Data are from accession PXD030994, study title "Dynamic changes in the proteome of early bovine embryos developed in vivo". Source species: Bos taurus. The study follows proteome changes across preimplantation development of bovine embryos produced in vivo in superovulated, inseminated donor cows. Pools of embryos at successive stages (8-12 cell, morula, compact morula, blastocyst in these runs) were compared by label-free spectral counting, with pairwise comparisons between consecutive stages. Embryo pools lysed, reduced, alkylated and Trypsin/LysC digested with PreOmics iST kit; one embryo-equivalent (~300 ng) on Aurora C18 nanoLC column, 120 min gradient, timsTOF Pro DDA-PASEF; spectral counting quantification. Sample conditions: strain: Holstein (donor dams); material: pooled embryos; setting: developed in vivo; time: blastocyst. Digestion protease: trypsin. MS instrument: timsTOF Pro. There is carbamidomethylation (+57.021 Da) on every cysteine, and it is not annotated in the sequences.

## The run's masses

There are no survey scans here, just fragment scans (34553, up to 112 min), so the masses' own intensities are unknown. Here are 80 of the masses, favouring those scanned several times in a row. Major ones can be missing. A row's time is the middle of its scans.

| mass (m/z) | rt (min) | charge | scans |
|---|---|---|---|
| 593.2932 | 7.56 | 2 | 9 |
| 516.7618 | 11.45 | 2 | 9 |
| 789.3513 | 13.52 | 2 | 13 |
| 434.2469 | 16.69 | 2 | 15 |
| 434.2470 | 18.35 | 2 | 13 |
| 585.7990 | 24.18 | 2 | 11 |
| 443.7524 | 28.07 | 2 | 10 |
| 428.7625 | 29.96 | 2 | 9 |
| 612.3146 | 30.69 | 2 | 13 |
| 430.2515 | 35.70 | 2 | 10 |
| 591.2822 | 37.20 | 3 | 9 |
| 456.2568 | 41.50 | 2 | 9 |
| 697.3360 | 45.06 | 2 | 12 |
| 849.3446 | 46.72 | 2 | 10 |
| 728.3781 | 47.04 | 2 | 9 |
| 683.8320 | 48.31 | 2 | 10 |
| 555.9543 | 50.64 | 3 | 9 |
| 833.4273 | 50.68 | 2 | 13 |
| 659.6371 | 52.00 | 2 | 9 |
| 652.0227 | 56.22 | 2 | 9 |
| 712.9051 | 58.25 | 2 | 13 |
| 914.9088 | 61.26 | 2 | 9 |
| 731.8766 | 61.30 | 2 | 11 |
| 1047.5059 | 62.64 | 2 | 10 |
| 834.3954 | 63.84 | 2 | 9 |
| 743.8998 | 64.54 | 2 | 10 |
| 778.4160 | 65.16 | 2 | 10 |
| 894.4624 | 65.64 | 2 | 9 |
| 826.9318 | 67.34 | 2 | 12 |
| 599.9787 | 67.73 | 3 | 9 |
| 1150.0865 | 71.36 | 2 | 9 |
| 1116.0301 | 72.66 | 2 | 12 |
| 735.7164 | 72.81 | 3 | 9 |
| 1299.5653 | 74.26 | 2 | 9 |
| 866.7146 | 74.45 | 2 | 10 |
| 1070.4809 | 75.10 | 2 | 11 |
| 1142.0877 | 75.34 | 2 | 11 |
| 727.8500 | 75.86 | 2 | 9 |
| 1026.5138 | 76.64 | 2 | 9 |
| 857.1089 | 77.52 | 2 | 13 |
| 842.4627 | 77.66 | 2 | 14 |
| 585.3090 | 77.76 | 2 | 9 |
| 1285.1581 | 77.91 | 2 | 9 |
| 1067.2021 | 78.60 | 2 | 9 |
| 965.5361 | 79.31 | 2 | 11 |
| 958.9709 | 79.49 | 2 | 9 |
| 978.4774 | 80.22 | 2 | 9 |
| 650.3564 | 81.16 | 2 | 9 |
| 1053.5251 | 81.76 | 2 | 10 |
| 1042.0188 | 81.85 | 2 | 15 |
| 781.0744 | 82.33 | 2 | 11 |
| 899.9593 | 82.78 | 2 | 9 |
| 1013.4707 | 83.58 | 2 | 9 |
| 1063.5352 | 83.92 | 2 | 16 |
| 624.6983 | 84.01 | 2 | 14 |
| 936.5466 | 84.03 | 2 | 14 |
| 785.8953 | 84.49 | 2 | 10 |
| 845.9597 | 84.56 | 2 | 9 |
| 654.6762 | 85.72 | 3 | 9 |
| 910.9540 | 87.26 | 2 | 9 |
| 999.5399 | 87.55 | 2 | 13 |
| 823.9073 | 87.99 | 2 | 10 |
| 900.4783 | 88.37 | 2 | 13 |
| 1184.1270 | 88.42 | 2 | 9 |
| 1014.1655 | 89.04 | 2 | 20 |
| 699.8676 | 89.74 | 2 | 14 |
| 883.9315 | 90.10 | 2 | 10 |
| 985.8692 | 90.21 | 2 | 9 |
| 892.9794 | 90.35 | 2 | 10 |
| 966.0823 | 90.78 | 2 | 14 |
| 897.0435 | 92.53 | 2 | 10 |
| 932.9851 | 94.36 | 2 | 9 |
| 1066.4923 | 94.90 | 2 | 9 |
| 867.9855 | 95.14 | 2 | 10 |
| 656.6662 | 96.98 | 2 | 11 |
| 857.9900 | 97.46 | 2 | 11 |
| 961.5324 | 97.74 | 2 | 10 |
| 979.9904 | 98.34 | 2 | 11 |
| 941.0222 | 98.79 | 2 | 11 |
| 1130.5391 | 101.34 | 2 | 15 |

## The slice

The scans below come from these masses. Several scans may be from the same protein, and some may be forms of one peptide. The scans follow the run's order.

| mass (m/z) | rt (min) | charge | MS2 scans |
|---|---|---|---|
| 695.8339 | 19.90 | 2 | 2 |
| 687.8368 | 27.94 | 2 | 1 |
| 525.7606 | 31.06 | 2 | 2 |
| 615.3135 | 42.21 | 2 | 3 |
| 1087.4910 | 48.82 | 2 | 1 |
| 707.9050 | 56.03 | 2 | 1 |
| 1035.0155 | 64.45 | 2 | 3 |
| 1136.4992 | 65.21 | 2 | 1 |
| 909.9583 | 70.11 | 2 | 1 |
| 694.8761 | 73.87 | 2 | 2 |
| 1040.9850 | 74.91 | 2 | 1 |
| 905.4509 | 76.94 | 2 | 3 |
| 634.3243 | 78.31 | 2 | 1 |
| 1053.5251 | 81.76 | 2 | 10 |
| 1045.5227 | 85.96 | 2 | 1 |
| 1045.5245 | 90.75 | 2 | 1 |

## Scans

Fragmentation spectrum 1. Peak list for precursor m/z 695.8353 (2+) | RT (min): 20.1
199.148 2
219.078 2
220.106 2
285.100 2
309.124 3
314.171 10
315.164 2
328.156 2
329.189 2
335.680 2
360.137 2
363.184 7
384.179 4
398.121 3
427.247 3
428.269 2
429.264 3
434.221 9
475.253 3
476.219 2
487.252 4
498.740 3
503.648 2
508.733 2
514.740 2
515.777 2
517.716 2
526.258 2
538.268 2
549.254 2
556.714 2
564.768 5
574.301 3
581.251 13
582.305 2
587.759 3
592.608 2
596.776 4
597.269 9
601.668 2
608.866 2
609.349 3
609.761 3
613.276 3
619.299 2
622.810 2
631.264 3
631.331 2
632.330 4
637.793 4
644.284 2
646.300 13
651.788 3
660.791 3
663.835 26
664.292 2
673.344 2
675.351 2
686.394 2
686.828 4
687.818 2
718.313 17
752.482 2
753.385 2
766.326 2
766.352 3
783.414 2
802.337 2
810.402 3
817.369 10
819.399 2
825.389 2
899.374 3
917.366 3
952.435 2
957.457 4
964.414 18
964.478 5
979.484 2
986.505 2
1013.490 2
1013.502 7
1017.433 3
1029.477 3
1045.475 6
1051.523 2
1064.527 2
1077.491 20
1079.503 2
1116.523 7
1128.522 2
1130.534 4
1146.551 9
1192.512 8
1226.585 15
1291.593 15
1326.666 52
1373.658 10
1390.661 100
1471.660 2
What each peak is: y3+ +SKE = 363.184, y4+ +A = 434.221, y5+ +M[Oxidation] = 581.251, y6+ +H = 718.313, y7+ +V = 817.369, y8+ +M[Oxidation] = 964.414, y9+ +L = 1077.491, y10+ +D = 1192.512, y10++ = 596.776, y11+ +V = 1291.593, y11++ = 646.300, b2+ +VV = 199.148, b3+ +D = 314.171, b4+ +L = 427.247, b5+ +M[Oxidation] = 574.301, b6+ +V = 673.344, b7+ +H = 810.402, b8+ +M[Oxidation] = 957.457, b9++ +A = 514.740, y7-CH4SO+ = 753.385, y9-CH4SO+ = 1013.502, y10-CH4SO+ = 1128.522, y10-CH4SO++ = 564.768, y10-H2O++ = 587.759, y11-NH3++ = 637.793, b9-CH4SO+ = 964.478, b10-H2O++ = 549.254, b11-NH3+ = 1226.585, p-CH4SO++ = 663.835, p-H2O++ = 686.828, p+ = 1390.661
Potential peptides:
* VVDLM[Oxidation]VHM[Oxidation]ASKE 99%
From: Glyceraldehyde-3-phosphate dehydrogenase (GAPDH, P10096)

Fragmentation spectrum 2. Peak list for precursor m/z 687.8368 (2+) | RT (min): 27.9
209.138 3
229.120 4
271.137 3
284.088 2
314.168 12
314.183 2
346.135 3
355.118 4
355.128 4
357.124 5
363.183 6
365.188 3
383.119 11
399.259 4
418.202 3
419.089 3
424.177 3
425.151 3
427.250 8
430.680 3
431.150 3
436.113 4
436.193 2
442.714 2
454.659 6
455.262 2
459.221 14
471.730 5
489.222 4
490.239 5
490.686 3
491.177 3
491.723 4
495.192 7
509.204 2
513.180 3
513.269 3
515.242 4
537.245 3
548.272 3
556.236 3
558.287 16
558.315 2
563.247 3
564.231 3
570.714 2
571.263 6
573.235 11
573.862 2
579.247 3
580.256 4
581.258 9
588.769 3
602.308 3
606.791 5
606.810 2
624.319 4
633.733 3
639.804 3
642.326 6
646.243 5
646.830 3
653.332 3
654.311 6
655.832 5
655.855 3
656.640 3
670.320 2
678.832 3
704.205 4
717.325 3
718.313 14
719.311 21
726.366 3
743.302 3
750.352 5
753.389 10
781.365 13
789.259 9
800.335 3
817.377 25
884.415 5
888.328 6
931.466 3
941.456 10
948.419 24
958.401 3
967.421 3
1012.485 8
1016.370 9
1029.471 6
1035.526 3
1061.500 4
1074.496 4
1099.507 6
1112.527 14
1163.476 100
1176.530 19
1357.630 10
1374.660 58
Against scan 1, this peptide measures about 16.00 Da lighter. Shared peaks include that scan's b3+, b4+, y3+, y5+, y6+ and y7+. Moved by the same mass, divided by the ion's charge: scan 1's b8+ to 941.456, y8+ to 948.419, y9+ to 1061.500, y10+ to 1176.530, y10++ to 588.769.
What each peak is: y3+ +SKE = 363.183, y5+ +M[Oxidation]A = 581.258, y6+ +H = 718.313, y7+ +V = 817.377, y8+ +M = 948.419, y9+ +L = 1061.500, y10+ +D = 1176.530, y10++ = 588.769, b3+ +VVD = 314.168, b4+ +L = 427.250, b5+ +M = 558.287, b8+ +VHM[Oxidation] = 941.456, b9+ +A = 1012.485, b10+ +S = 1099.507, y5-H2O+ = 563.247, y5-NH3+ = 564.231, y6-CH4SO+ = 654.311, y8-CH4SO+ = 884.415, y10-CH4SO+ = 1112.527, y10-NH3++ = 580.256, b10-CH4SO+ = 1035.526, a4+ = 399.259, p-CH4SO++ = 655.832, p-H2O++ = 678.832, p+ = 1374.660, VDLM internal = 459.221
Potential peptides:
* VVDLMVHM[Oxidation]ASKE 99%
From: Glyceraldehyde-3-phosphate dehydrogenase (GAPDH, P10096)

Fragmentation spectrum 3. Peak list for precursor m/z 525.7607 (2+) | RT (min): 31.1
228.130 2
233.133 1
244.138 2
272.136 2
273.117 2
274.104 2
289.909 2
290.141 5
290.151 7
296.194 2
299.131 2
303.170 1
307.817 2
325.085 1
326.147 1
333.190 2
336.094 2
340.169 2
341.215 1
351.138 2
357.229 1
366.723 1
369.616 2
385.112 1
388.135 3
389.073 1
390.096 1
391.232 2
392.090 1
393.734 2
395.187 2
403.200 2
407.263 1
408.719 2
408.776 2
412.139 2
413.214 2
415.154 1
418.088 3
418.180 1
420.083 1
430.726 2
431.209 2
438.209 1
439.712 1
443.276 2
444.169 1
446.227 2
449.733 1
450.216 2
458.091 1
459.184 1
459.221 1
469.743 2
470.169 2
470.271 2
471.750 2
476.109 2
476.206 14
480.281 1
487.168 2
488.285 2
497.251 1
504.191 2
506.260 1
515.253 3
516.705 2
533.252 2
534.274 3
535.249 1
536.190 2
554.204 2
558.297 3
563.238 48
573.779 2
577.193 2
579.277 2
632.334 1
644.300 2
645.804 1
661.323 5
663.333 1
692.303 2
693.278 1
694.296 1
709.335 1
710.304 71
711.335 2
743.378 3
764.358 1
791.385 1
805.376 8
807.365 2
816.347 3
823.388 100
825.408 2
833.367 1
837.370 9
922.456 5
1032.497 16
What each peak is: y2+ +DR = 290.141, y4+ +AD = 476.206, y5+ +S = 563.238, y6+ +F = 710.304, y7+ +L = 823.388, y8+ +V = 922.456, b2+ +QV = 228.130, b3+ +L = 341.215, b4+ +F = 488.285, y2-H2O+ = 272.136, y2-NH3+ = 273.117, y4-NH3+ = 459.184, y6-NH3+ = 693.278, y7-H2O+ = 805.376, b4-H2O+ = 470.271, SAD internal = 274.104
Potential peptides:
* QVLFSADDR 99%
From: Fructose-bisphosphate aldolase (ALDOC, A0A3S5ZPB0)

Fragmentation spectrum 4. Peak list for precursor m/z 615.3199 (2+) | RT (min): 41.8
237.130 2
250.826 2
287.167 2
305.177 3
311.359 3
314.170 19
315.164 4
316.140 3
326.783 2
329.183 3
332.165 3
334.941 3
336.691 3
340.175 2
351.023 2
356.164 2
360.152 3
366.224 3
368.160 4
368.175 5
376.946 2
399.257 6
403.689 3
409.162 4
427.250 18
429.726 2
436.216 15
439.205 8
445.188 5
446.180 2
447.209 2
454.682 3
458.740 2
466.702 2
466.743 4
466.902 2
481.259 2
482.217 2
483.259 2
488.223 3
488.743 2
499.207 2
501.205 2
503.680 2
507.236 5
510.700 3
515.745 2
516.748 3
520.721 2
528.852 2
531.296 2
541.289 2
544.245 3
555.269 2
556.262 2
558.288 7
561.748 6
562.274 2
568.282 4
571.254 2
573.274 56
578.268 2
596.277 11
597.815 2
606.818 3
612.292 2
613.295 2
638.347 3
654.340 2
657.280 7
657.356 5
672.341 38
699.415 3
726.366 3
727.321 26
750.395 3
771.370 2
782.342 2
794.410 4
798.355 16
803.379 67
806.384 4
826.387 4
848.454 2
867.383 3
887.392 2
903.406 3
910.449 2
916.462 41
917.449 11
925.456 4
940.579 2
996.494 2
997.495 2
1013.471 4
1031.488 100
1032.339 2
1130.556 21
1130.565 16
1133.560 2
Against scan 2, the neutral mass is about 145.03 Da lighter. The peaks in common include scan 2's b3+, b4+ and b5+. Shifted by that mass: scan 2's y5+ to 436.216 (y4+ here), y6+ to 573.274 (y5+ here), y7+ to 672.341 (y6+ here), y8+ to 803.379 (y7+ here), y9+ to 916.462 (y8+ here).
What each peak is: y3+ +ASK = 305.177, y4+ +M = 436.216, y5+ +H = 573.274, y6+ +V = 672.341, y7+ +M = 803.379, y8+ +L = 916.462, y8++ = 458.740, y9+ +D = 1031.488, y10+ +V = 1130.565, b3+ +VVD = 314.170, b4+ +L = 427.250, b5+ +M = 558.288, b6+ +V = 657.356, b7+ +H = 794.410, b8+ +M = 925.456, b9+ +A = 996.494, y3-H2O+ = 287.167, y5-H2O+ = 555.269, y9-H2O+ = 1013.471, y9-H2O++ = 507.236, a4+ = 399.257, VH internal = 237.130, DLM internal = 360.152, VHMA internal = 439.205, MVHM internal = 499.207, b9+ iso1 = 997.495
Potential peptides:
* VVDLMVHMASK 99%
From: Glyceraldehyde-3-phosphate dehydrogenase (GAPDH, P10096)

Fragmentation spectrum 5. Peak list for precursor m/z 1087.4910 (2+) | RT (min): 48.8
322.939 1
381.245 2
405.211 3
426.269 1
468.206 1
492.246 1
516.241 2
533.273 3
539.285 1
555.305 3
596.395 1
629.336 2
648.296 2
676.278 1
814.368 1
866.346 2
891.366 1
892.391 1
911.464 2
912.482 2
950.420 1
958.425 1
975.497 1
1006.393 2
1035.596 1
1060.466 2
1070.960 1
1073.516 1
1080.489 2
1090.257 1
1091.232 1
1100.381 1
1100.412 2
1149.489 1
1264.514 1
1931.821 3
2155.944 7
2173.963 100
What each peak is: y4+ = 405.211, y5+ +Q = 533.273, y6+ +D = 648.296, y9+ +GDA = 891.366, y10+ +D = 1006.393, b4+ = 426.269, b5+ +E = 555.305, y5-NH3+ = 516.241, y16-NH3++ = 866.346, y18-NH3++ = 958.425, p+ = 2173.963
Potential peptides:
* QLALEQLDEQDGDADQSNGK 90%
From: Ubiquitin carboxyl-terminal hydrolase 48 (USP48, A0AAA9TUA9)

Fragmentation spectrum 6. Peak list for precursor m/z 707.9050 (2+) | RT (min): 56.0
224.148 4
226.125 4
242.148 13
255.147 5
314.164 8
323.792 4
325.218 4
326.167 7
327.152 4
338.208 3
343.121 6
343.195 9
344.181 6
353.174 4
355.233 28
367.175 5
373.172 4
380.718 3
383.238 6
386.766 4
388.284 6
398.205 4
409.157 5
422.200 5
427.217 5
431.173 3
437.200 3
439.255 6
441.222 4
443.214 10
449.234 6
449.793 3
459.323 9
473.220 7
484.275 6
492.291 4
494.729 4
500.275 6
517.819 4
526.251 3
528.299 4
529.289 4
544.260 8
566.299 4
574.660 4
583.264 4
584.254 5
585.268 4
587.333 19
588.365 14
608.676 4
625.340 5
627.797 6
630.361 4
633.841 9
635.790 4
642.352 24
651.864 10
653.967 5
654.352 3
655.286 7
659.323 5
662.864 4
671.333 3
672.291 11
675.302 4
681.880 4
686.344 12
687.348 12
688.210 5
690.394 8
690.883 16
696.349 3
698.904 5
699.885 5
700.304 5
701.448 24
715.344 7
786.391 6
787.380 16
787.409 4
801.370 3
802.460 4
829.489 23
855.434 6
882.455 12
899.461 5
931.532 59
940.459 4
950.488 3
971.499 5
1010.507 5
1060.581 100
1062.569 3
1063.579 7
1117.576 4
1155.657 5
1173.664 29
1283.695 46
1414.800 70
What each peak is: nothing assigned
Potential peptides: no confident match

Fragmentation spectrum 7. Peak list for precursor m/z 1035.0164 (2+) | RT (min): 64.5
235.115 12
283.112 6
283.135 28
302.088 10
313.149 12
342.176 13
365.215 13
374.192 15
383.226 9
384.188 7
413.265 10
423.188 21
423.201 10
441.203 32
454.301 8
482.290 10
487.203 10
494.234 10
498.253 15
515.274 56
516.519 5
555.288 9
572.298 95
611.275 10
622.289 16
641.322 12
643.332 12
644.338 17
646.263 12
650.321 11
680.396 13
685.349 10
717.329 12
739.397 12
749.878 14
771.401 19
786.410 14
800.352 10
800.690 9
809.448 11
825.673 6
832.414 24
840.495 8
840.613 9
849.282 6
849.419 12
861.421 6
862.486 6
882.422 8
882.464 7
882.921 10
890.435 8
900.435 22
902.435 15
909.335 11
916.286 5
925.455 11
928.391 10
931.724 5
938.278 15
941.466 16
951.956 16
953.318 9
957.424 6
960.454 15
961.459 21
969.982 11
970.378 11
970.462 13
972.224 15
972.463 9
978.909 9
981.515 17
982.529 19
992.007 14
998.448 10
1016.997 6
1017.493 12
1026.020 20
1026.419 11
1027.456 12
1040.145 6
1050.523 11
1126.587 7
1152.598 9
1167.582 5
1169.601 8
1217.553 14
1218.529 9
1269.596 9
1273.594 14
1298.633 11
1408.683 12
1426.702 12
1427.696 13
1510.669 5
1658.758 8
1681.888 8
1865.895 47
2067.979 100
What each peak is: y5+ = 515.274, y6+ +G = 572.298, y7+ +A = 643.332, y8+ +Q = 771.401, y9+ +E = 900.435, y17+ = 1658.758, b5+ = 482.290, b7+ +PT = 680.396, b8+ +E = 809.448, b10+ +AT = 981.515, b12+ +ST = 1169.601, b13+ +E = 1298.633, b14+ +Q = 1426.702, y5-NH3+ = 498.253, y6-NH3+ = 555.288, y9-H2O+ = 882.422, b11-H2O+ = 1050.523, b14-H2O+ = 1408.683, a5+ = 454.301, p-H2O++ = 1026.020, GPQ internal = 283.135, PQS internal = 313.149, PLTA internal = 383.226, b14+ iso1 = 1427.696
Potential peptides:
* VPLTAPTEATSTEQAGPQSAL 99%
From: Small ribosomal subunit protein mS40 (MRPS18B, F1N059)

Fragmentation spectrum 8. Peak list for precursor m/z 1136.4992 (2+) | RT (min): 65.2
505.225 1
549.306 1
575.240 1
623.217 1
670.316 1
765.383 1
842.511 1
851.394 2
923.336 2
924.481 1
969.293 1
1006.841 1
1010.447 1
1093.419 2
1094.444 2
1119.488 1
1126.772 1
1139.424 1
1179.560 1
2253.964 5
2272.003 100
What each peak is: y7+ = 851.394, y10+ +QSL = 1179.560, b10+ = 923.336, b20++ = 1010.447, p+ = 2272.003
Potential peptides:
* YEGSGEDGGAAVQSLYIANHAY 60%
* another sequence or form 40%
From: Fructose-bisphosphate aldolase (ALDOC, A0A3S5ZPB0), if the peptide is right

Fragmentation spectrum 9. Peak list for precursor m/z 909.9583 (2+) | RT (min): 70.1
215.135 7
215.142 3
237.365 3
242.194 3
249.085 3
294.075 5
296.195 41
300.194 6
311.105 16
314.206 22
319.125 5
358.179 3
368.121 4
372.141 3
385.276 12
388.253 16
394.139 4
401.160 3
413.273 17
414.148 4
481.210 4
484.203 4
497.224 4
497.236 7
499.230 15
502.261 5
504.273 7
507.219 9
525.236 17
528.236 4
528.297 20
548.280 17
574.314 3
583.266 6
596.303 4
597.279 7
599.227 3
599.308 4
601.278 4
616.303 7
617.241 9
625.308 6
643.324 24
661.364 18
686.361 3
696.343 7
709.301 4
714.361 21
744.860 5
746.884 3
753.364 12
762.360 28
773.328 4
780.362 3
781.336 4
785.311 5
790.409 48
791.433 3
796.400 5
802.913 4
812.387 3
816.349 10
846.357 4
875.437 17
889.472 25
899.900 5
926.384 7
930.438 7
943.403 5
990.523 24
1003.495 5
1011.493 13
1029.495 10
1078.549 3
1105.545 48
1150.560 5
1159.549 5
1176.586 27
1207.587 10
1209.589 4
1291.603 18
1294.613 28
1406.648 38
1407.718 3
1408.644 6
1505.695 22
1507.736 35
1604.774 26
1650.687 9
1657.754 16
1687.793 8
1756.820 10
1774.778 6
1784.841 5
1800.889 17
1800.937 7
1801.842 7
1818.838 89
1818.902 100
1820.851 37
What each peak is: y4+ = 388.253, y5+ +C = 548.280, y6+ +L = 661.364, y7+ +E = 790.409, y8+ +V = 889.472, y9+ +T = 990.523, y10+ +D = 1105.545, y11+ +A = 1176.586, y12+ +D = 1291.603, y13+ +D = 1406.648, y14+ +V = 1505.695, y14++ = 753.364, y15+ +V = 1604.774, b2+ +IT = 215.142, b3+ +V = 314.206, b4+ +V = 413.273, b5+ +D = 528.297, b6+ +D = 643.324, b7+ +A = 714.361, b9+ +DT = 930.438, b10+ +V = 1029.495, y11-NH3+ = 1159.549, y16-H2O+ = 1687.793, b3-H2O+ = 296.195, b6-H2O+ = 625.308, b7-H2O+ = 696.343, b10-H2O+ = 1011.493, a4+ = 385.276, p+ = 1818.902
Potential peptides:
* ITVVDDADTVELCGALK 99%
From: Glycerol-3-phosphate dehydrogenase [NAD(+)] (GPD1L, A6QQR7)
Likely co-fragmented peptide: YM[Oxidation]TISGFQIEETIDR, 2+, precursor 909.93. Ions: b2+ = 311.105, y4+ = 504.273, b4+ = 525.236, y6+ = 762.360, b7+ = 816.349, y7+ = 875.437, y8+ = 1003.495, y9+ = 1150.560, y10+ = 1207.587, y11+ = 1294.613

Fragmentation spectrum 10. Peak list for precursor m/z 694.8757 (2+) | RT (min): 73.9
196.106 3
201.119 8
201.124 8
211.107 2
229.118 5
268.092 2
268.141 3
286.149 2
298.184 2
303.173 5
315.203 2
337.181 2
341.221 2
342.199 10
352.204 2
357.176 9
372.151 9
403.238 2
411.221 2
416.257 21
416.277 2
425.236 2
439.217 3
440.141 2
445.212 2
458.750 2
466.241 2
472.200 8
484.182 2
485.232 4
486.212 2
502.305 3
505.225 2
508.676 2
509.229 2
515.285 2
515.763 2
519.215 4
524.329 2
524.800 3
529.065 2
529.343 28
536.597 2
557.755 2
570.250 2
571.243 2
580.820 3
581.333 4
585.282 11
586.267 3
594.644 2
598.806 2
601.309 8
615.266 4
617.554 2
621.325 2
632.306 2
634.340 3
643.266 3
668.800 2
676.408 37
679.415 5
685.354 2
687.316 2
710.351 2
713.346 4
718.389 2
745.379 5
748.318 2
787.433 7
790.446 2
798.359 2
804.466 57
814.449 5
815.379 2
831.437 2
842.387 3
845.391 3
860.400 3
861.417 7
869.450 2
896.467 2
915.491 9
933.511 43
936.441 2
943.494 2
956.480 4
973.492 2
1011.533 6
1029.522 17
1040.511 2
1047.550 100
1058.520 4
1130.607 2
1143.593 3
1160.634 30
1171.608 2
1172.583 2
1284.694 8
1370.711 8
What each peak is: y2+ +QR = 303.173, y3+ +L = 416.257, y4+ +L = 529.343, y5+ +F = 676.408, y6+ +Q = 804.466, y7+ +E = 933.511, y8+ +N = 1047.550, y9+ +I = 1160.634, y9++ = 580.820, b2+ +DI = 229.118, b3+ +I = 342.199, b5+ +NE = 585.282, b6+ +Q = 713.346, b7+ +F = 860.400, b8+ +L = 973.492, y2-NH3+ = 286.149, y6-NH3+ = 787.433, y7-H2O+ = 915.491, y7-NH3++ = 458.750, y8-NH3++ = 515.763, b2-H2O+ = 211.107, b4-NH3+ = 439.217, a2+ = 201.124, INE internal = 357.176, NEQ internal = 372.151, INEQ internal = 485.232, NEQF internal = 519.215
Potential peptides:
* DIINEQFLLQR 99%
From: Very long-chain specific acyl-CoA dehydrogenase, mitochondrial (ACADVL, P48818)

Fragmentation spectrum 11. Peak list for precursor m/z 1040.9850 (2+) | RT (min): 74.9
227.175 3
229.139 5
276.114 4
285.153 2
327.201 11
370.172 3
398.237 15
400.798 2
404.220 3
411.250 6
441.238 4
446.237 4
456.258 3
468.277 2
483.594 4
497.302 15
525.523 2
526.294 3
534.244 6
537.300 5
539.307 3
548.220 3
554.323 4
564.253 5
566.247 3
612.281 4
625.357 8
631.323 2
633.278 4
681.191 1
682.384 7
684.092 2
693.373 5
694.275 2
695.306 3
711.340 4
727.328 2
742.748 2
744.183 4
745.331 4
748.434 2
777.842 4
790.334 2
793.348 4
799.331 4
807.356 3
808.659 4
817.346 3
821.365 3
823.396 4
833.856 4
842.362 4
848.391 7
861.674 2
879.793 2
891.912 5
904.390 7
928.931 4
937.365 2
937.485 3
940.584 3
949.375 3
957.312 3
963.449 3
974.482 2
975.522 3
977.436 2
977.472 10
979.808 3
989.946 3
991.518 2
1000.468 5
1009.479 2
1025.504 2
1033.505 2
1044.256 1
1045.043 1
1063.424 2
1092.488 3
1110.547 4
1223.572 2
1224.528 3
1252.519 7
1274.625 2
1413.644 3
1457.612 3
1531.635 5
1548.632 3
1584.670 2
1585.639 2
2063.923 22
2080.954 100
What each peak is: y5+ = 534.244, y6+ +C = 694.275, y7+ +L = 807.356, y9+ +GL = 977.472, y10+ +D = 1092.488, y11+ +C = 1252.519, y15+ = 1584.670, y16++ +V = 842.362, b3+ +NIV = 327.201, b4+ +A = 398.237, b5+ +V = 497.302, b6+ +G = 554.323, b7+ +A = 625.357, b8+ +G = 682.384, b13+ = 1274.625, y7-NH3+ = 790.334, y16-NH3++ = 833.856, b6-NH3+ = 537.300, p+ = 2080.954, VGAG internal = 285.153
Potential peptides:
* NIVAVGAGFCDGLLCGDNTK 99%
From: Glycerol-3-phosphate dehydrogenase [NAD(+)] (GPD1L, A6QQR7)

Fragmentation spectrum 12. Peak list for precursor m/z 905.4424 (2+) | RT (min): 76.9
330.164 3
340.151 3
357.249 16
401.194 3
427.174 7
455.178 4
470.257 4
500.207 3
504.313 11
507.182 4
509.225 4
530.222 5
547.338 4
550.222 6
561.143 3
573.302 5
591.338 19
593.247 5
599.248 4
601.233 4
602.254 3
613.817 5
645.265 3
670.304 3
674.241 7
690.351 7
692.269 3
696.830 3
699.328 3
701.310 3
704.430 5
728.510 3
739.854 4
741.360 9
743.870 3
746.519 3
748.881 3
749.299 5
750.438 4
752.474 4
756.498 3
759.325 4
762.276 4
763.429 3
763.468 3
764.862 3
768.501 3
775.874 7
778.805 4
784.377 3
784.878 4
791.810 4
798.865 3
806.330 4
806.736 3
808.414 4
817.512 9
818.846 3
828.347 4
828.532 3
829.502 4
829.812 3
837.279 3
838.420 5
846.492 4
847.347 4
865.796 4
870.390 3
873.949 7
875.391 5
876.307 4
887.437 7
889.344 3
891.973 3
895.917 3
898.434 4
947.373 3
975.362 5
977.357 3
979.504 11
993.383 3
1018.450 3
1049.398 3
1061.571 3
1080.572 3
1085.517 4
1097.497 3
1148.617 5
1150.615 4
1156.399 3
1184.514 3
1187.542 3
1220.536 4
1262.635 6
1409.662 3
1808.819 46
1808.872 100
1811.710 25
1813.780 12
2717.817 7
What each peak is: y3+ +PLK = 357.249, y4+ +F = 504.313, y5+ +S = 591.338, y6+ +I = 704.430, y7+ +L = 817.512, y9+ +DE = 1061.571, y10+ +S = 1148.617, y11+ +N = 1262.635, y12+ +M[Oxidation] = 1409.662, y14++ +SA = 784.377, b3+ +ELS = 330.164, b4+ +A = 401.194, b7+ +M[Oxidation]NS = 749.299, b9+ +DE = 993.383, y12-NH3++ = 696.830, y14-NH3++ = 775.874, b5-H2O+ = 530.222, b6-NH3+ = 645.265, b9-H2O+ = 975.362, y14++ iso1 = 784.878
Potential peptides:
* ELSAM[Oxidation]NSDELISFPLK 99%
From: MORC family CW-type zinc finger 2 (MORC2, A0AAA9TRT3)

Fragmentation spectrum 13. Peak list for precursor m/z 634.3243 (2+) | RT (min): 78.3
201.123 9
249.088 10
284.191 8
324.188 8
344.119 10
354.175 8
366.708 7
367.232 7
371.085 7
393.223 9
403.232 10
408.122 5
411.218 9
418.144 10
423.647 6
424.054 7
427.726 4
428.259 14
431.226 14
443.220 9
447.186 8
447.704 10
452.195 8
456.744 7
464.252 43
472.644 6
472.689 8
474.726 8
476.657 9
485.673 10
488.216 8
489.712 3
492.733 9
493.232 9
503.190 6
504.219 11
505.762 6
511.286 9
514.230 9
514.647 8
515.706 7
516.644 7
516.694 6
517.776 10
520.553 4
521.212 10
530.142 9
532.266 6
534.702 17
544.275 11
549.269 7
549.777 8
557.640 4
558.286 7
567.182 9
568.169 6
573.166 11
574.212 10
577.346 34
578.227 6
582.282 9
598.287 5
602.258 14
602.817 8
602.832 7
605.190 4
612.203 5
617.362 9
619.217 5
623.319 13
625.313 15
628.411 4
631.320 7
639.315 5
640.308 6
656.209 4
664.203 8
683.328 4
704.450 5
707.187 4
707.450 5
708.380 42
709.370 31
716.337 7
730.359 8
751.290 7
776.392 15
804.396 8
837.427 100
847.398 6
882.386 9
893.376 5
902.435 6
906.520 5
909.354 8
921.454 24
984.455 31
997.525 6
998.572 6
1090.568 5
What each peak is: y3+ +FAR = 393.223, y4+ +A = 464.252, y5+ +I = 577.346, y6+ +M = 708.380, y7+ +E = 837.427, y8+ +M[Oxidation] = 984.455, y8++ = 492.733, y9++ +L = 549.269, b3+ +LGL = 284.191, b4+ +M[Oxidation] = 431.226, b7+ +EMI = 804.396, y10-CH4SO+ = 1090.568, b4-CH4SO+ = 367.232, a4+ = 403.232, p-H2O++ = 625.313, M[Oxidation]EM internal = 408.122, GLM[Oxidation]E internal = 447.186, y8++ iso1 = 493.232
Potential peptides:
* LGLM[Oxidation]EMIAFAR 99%
From: Glycerol-3-phosphate dehydrogenase [NAD(+)] (GPD1L, A6QQR7)

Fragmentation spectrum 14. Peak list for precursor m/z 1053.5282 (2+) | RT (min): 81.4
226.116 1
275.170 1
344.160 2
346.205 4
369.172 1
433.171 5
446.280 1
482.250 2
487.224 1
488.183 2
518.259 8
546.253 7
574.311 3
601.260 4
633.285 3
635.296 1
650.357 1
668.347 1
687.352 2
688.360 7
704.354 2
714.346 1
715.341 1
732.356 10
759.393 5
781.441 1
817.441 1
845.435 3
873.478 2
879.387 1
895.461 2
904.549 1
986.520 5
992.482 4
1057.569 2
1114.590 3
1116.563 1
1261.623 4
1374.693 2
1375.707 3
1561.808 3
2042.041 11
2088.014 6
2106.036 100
What each peak is: y3+ +AGK = 275.170, y4+ +A = 346.205, y6+ +EV = 574.311, y7+ +N = 688.360, y8+ +A = 759.393, y10+ +NI = 986.520, y11+ +A = 1057.569, y12+ +G = 1114.590, y13+ +M[Oxidation] = 1261.623, y14+ +L = 1374.693, b4+ = 433.171, b5+ +I = 546.253, b6+ +S = 633.285, b7+ +V = 732.356, b8+ +L = 845.435, b9+ +M[Oxidation] = 992.482, b4-CH4SO+ = 369.172, b7-H2O+ = 714.346, b8-CH4SO+ = 781.441, a5+ = 518.259, a8+ = 817.441, p+ = 2106.036, y14+ iso1 = 1375.707
Potential peptides:
* M[Oxidation]GIDISVLM[Oxidation]GANIANEVAAGK 99%
From: Glycerol-3-phosphate dehydrogenase [NAD(+)] (GPD1L, A6QQR7)

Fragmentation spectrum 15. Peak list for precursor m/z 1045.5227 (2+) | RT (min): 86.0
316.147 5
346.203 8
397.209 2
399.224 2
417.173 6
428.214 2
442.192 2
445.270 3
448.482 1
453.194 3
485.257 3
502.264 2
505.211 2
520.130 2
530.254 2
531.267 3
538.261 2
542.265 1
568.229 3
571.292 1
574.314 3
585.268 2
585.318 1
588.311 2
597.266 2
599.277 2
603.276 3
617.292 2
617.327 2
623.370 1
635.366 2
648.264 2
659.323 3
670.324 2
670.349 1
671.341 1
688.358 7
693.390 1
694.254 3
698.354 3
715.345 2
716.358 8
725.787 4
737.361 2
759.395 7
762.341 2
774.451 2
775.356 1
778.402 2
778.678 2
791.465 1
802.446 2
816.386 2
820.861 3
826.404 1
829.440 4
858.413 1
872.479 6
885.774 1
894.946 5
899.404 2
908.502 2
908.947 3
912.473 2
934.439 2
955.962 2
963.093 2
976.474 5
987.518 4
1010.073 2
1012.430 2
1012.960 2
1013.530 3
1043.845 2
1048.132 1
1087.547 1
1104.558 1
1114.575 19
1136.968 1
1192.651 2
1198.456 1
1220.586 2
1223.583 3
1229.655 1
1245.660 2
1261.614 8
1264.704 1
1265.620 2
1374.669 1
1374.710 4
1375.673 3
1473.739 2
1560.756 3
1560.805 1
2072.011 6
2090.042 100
Against scan 14, the neutral mass is about 16.01 Da lighter. The peaks in common include scan 14's y4+, y6+, y7+, y8+, y12+, y13+ and y14+. Shifted by that mass: scan 14's b5+ to 530.254, b7+ to 716.358, b8+ to 829.440, b9+ to 976.474.
What each peak is: y4+ = 346.203, y5+ +V = 445.270, y6+ +E = 574.314, y7+ +N = 688.358, y8+ +A = 759.395, y9+ +I = 872.479, y12+ +GAN = 1114.575, y13+ +M[Oxidation] = 1261.614, y14+ +L = 1374.710, y15+ +V = 1473.739, y16+ +S = 1560.805, y18++ +DI = 894.946, b4+ = 417.173, b5+ +I = 530.254, b6+ +S = 617.292, b7+ +V = 716.358, b8+ +L = 829.440, b9+ +M[Oxidation] = 976.474, y7-H2O+ = 670.349, y7-NH3+ = 671.341, y10-NH3++ = 485.257, b6-H2O+ = 599.277, b7-H2O+ = 698.354, b9-CH4SO+ = 912.473, a5+ = 502.264, p-CH4SO++ = 1013.530, p+ = 2090.042, DIS internal = 316.147
Potential peptides:
* MGIDISVLM[Oxidation]GANIANEVAAGK 99%
From: Glycerol-3-phosphate dehydrogenase [NAD(+)] (GPD1L, A6QQR7)

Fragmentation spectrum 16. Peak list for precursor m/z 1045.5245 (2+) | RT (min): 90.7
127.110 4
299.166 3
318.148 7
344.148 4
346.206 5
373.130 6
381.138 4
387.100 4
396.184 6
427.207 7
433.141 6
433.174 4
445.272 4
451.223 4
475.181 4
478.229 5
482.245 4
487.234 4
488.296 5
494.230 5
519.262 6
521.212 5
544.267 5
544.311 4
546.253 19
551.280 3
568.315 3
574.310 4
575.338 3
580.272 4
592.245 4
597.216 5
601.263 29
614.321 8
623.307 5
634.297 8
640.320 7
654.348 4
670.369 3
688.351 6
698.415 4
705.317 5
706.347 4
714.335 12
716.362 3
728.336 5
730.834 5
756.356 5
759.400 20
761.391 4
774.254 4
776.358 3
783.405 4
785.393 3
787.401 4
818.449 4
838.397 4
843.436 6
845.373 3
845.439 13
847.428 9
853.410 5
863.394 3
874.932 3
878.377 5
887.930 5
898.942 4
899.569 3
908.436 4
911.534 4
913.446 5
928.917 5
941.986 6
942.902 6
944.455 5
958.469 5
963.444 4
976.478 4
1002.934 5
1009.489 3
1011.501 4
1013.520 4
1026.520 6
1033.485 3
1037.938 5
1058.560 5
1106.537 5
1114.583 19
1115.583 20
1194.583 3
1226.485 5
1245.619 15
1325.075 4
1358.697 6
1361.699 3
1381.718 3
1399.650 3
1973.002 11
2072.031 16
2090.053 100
The same precursor as scan 15, but 5 min later. A modification may sit on another residue here, which would move the fragments between the two sites. The peaks in common include scan 15's b9+, y4+, y5+, y6+, y7+, y8+ and y12+.
What each peak is: y4+ = 346.206, y5+ +V = 445.272, y6+ +E = 574.310, y7+ +N = 688.351, y8+ +A = 759.400, y12+ = 1114.583, y13+ +M = 1245.619, y13++ = 623.307, y14+ +L = 1358.697, b3+ +M[Oxidation]GI = 318.148, b4+ +D = 433.174, b5+ +I = 546.253, b8+ +SVL = 845.439, b9+ +M = 976.478, b10+ +G = 1033.485, y13-H2O++ = 614.321, b7-H2O+ = 714.335, b9-H2O+ = 958.469, p+ = 2090.053, y12+ iso1 = 1115.583
Potential peptides:
* M[Oxidation]GIDISVLMGANIANEVAAGK 99%
From: Glycerol-3-phosphate dehydrogenase [NAD(+)] (GPD1L, A6QQR7)

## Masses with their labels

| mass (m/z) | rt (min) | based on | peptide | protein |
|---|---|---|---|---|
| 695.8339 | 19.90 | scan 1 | VVDLM[Oxidation]VHM[Oxidation]ASKE | GAPDH |
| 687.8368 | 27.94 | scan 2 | VVDLMVHM[Oxidation]ASKE | GAPDH |
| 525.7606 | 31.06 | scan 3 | QVLFSADDR | ALDOC |
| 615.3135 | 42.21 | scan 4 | VVDLMVHMASK | GAPDH |
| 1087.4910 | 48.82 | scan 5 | QLALEQLDEQDGDADQSNGK | USP48 |
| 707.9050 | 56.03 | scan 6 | unknown | - |
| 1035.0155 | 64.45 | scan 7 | VPLTAPTEATSTEQAGPQSAL | MRPS18B |
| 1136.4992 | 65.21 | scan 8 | YEGSGEDGGAAVQSLYIANHAY (uncertain) | ALDOC, if the peptide is right |
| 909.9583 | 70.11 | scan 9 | ITVVDDADTVELCGALK | GPD1L |
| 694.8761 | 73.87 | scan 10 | DIINEQFLLQR | ACADVL |
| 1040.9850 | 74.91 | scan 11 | NIVAVGAGFCDGLLCGDNTK | GPD1L |
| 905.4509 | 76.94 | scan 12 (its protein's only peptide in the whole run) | ELSAM[Oxidation]NSDELISFPLK | MORC2 (rests on one peptide) |
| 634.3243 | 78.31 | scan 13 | LGLM[Oxidation]EMIAFAR | GPD1L |
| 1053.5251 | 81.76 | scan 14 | M[Oxidation]GIDISVLM[Oxidation]GANIANEVAAGK | GPD1L |
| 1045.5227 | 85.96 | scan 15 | MGIDISVLM[Oxidation]GANIANEVAAGK | GPD1L |
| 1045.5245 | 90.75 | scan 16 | M[Oxidation]GIDISVLMGANIANEVAAGK | GPD1L |

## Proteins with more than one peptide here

- Scans 1, 2 and 4: 2 peptides of Glyceraldehyde-3-phosphate dehydrogenase (GAPDH, P10096). These scans cover residues 322-333 of its 333 residues.
- Scans 9, 11, 13, 14, 15 and 16: 4 peptides of Glycerol-3-phosphate dehydrogenase [NAD(+)] (GPD1L, A6QQR7). These scans cover residues 142-162, 190-226 and 232-242 of its 351 residues.